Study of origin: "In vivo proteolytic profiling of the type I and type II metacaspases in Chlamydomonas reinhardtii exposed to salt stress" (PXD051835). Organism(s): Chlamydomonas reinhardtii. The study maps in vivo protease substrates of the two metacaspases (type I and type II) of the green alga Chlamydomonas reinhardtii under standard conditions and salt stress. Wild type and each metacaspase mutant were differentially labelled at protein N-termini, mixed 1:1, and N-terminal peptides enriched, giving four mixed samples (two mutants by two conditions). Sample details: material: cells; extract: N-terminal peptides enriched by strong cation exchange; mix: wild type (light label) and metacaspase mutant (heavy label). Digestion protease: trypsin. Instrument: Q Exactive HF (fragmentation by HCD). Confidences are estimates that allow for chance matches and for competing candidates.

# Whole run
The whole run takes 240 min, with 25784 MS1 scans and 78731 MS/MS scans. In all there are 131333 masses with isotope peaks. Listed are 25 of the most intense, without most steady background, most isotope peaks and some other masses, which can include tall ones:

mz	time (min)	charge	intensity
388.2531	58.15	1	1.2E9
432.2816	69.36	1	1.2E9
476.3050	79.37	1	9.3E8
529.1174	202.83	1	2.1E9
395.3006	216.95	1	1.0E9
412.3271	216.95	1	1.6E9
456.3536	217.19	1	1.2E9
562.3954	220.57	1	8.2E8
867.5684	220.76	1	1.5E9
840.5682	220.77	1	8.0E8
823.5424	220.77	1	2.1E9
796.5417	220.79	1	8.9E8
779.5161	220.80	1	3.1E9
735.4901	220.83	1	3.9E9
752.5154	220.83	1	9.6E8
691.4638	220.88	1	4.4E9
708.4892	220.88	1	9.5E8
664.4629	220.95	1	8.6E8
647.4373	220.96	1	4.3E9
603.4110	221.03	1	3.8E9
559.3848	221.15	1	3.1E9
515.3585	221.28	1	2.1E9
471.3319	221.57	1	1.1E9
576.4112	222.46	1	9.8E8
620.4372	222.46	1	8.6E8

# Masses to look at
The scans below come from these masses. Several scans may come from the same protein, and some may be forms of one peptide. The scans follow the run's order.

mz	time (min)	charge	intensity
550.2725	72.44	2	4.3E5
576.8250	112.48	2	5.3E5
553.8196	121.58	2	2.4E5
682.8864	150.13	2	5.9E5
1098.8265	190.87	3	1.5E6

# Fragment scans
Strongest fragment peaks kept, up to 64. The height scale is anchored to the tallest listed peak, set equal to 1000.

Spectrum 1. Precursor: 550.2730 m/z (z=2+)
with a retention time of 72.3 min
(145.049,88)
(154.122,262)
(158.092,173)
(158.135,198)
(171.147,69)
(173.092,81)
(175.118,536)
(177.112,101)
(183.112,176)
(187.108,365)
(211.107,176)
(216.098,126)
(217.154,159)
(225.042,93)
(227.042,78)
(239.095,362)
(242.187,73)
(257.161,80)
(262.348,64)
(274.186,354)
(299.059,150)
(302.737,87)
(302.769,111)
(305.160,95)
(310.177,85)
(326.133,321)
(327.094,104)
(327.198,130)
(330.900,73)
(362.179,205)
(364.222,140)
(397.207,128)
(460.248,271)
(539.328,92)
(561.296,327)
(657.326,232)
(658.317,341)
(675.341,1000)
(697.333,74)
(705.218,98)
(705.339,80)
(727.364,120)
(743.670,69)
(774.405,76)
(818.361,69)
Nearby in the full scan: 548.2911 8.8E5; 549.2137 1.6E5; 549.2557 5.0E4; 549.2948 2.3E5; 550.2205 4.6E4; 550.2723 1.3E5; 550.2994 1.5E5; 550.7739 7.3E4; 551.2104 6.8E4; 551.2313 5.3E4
ID: [Gln->pyro-Glu]-QVDVNTGEVR
Match confidence: 99%
Also possible: none
Peak assignments: 675.341 = y6+, 175.118 = y1+, 274.186 = y2+, 658.317 = y6-NH3+, 561.296 = y5+, 326.133 = b3+, 460.248 = y4+, 657.326 = y6-H2O+, 211.107 = b2+, 183.112 = a2+, 158.092 = y1-NH3+, 216.098 = int(NT), 257.161 = y2-NH3+, 774.405 = y7+

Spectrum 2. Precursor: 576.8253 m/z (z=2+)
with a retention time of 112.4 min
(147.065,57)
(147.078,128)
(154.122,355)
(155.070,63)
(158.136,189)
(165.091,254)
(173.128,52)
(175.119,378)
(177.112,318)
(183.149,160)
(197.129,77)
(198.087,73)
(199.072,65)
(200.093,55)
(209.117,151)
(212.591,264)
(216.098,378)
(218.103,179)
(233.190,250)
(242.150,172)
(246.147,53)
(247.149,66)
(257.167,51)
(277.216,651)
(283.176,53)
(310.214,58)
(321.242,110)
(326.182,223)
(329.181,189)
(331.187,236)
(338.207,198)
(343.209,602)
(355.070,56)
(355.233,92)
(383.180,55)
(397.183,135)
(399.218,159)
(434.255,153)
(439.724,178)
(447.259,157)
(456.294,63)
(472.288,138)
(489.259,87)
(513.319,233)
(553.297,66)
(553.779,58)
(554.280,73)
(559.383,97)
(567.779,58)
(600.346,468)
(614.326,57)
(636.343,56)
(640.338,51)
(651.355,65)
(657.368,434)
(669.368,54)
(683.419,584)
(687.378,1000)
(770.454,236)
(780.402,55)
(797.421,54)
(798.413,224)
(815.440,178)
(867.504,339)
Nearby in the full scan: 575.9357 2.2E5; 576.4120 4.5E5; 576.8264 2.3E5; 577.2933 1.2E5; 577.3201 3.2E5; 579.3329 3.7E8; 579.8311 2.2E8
ID: [Gln->pyro-Glu]-QLLQSSGLPAR
Match confidence: 99%
Also possible: none
Peak assignments: 687.378 = y7+, 343.209 = y3+, 600.346 = y6+, 175.119 = y1+, 513.319 = y5+, 798.413 = y8-NH3+, 326.182 = y3-NH3+, 338.207 = b3+, 329.181 = int(LQS), 815.440 = y8+, 399.218 = y8-H2O++, 355.233 = int(LLQ), 197.129 = a2+, 553.297 = b5+, 456.294 = y4+, 310.214 = a3+, 797.421 = y8-H2O+, 669.368 = y7-H2O+

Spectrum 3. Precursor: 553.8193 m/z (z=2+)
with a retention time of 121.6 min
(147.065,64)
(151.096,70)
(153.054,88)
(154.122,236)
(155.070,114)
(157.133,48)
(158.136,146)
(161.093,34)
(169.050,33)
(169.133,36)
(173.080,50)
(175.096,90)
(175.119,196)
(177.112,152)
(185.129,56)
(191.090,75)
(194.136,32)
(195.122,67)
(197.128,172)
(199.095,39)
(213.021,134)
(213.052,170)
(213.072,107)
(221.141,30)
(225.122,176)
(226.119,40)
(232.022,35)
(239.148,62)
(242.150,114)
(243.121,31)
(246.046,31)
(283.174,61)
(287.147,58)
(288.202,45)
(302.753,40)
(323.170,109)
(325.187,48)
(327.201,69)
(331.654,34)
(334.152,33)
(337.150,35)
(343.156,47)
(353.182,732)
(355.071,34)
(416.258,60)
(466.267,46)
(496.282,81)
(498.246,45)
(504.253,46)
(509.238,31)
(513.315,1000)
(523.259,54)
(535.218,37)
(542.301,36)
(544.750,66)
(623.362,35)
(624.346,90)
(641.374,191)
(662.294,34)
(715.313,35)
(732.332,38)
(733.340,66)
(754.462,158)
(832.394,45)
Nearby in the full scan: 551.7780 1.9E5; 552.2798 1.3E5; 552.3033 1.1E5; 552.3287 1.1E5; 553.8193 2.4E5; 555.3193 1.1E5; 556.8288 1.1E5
ID: [Gln->pyro-Glu]-QLQLQPGALR
Match confidence: 98%
Also possible: none
Peak assignments: 513.315 = y5+, 353.182 = b3+, 175.119 = y1+, 641.374 = y6+, 225.122 = b2+, 197.128 = a2+, 754.462 = y7+, 242.150 = int(LQ), 624.346 = y6-NH3+, 496.282 = y5-NH3+, 416.258 = y4+, 185.129 = int(AL), 157.133 = int(AL-CO), 325.187 = a3+, 466.267 = b4+, 288.202 = y2+, 226.119 = int(QP)

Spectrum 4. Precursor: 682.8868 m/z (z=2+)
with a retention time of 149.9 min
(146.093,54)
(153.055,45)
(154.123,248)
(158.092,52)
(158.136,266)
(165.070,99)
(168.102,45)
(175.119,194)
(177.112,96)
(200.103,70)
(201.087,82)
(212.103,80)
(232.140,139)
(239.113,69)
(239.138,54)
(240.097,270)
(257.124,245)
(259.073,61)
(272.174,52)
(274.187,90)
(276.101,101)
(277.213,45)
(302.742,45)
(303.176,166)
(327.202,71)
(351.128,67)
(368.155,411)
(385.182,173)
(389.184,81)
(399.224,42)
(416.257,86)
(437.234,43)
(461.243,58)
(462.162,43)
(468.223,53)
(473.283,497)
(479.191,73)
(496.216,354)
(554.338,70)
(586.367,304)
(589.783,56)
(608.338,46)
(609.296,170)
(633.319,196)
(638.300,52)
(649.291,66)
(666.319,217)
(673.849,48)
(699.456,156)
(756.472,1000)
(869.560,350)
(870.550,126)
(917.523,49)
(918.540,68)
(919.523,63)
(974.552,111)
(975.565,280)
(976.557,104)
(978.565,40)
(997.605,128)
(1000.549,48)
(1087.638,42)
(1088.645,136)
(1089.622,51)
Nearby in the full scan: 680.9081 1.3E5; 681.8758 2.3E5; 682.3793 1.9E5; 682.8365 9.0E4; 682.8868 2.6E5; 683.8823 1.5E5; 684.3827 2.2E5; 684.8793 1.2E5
ID: [Gln->pyro-Glu]-QQQQLGLLGLAGR
Match confidence: 99%
Also possible: none
Peak assignments: 756.472 = y8+, 473.283 = y5+, 368.155 = b3+, 496.216 = b4+, 869.560 = y9+, 586.367 = y6+, 240.097 = b2+, 257.124 = int(QQ), 666.319 = b6+, 175.119 = y1+, 385.182 = int(QQQ), 609.296 = b5+, 303.176 = y3+, 699.456 = y7+, 232.140 = y2+, 997.605 = y10+, 416.257 = y4+, 212.103 = a2+, 479.191 = b4-NH3+, 351.128 = b3-NH3+, 649.291 = b6-NH3+, 468.223 = a4+, 158.092 = y1-NH3+

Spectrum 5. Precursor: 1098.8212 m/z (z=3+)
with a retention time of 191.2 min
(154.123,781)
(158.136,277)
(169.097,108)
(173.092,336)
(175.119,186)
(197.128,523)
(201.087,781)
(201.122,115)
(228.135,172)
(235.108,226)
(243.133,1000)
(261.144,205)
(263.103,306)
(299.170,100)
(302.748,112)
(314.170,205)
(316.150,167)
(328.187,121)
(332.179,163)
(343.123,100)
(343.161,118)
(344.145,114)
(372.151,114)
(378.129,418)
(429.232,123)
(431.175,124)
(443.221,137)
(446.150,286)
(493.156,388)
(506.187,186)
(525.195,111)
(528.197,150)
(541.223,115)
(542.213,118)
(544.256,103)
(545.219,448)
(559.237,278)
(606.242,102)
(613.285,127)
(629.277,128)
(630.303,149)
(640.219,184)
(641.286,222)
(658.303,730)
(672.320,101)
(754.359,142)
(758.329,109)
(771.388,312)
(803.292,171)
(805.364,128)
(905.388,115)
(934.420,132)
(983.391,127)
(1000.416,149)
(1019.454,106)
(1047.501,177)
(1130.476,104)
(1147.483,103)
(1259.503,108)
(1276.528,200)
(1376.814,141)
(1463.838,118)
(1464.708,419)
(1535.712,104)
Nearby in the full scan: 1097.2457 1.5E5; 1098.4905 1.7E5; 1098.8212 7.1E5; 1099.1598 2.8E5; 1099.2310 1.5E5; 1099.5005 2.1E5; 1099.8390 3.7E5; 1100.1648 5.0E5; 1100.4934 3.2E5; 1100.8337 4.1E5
ID: not identified

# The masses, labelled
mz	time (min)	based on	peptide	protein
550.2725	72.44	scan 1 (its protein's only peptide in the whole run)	[Gln->pyro-Glu]-QVDVNTGEVR	Glutamine cyclotransferase (A8JFN9) (rests on one peptide)
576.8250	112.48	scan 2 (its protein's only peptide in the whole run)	[Gln->pyro-Glu]-QLLQSSGLPAR	DNA repair protein RecN (A0A2K3DL26) (rests on one peptide)
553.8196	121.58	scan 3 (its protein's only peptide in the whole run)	[Gln->pyro-Glu]-QLQLQPGALR	Uncharacterized protein (A0A2K3DFN3) (rests on one peptide)
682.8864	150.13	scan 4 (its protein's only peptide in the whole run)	[Gln->pyro-Glu]-QQQQLGLLGLAGR	NSG17 (rests on one peptide)
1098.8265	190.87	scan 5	unknown	-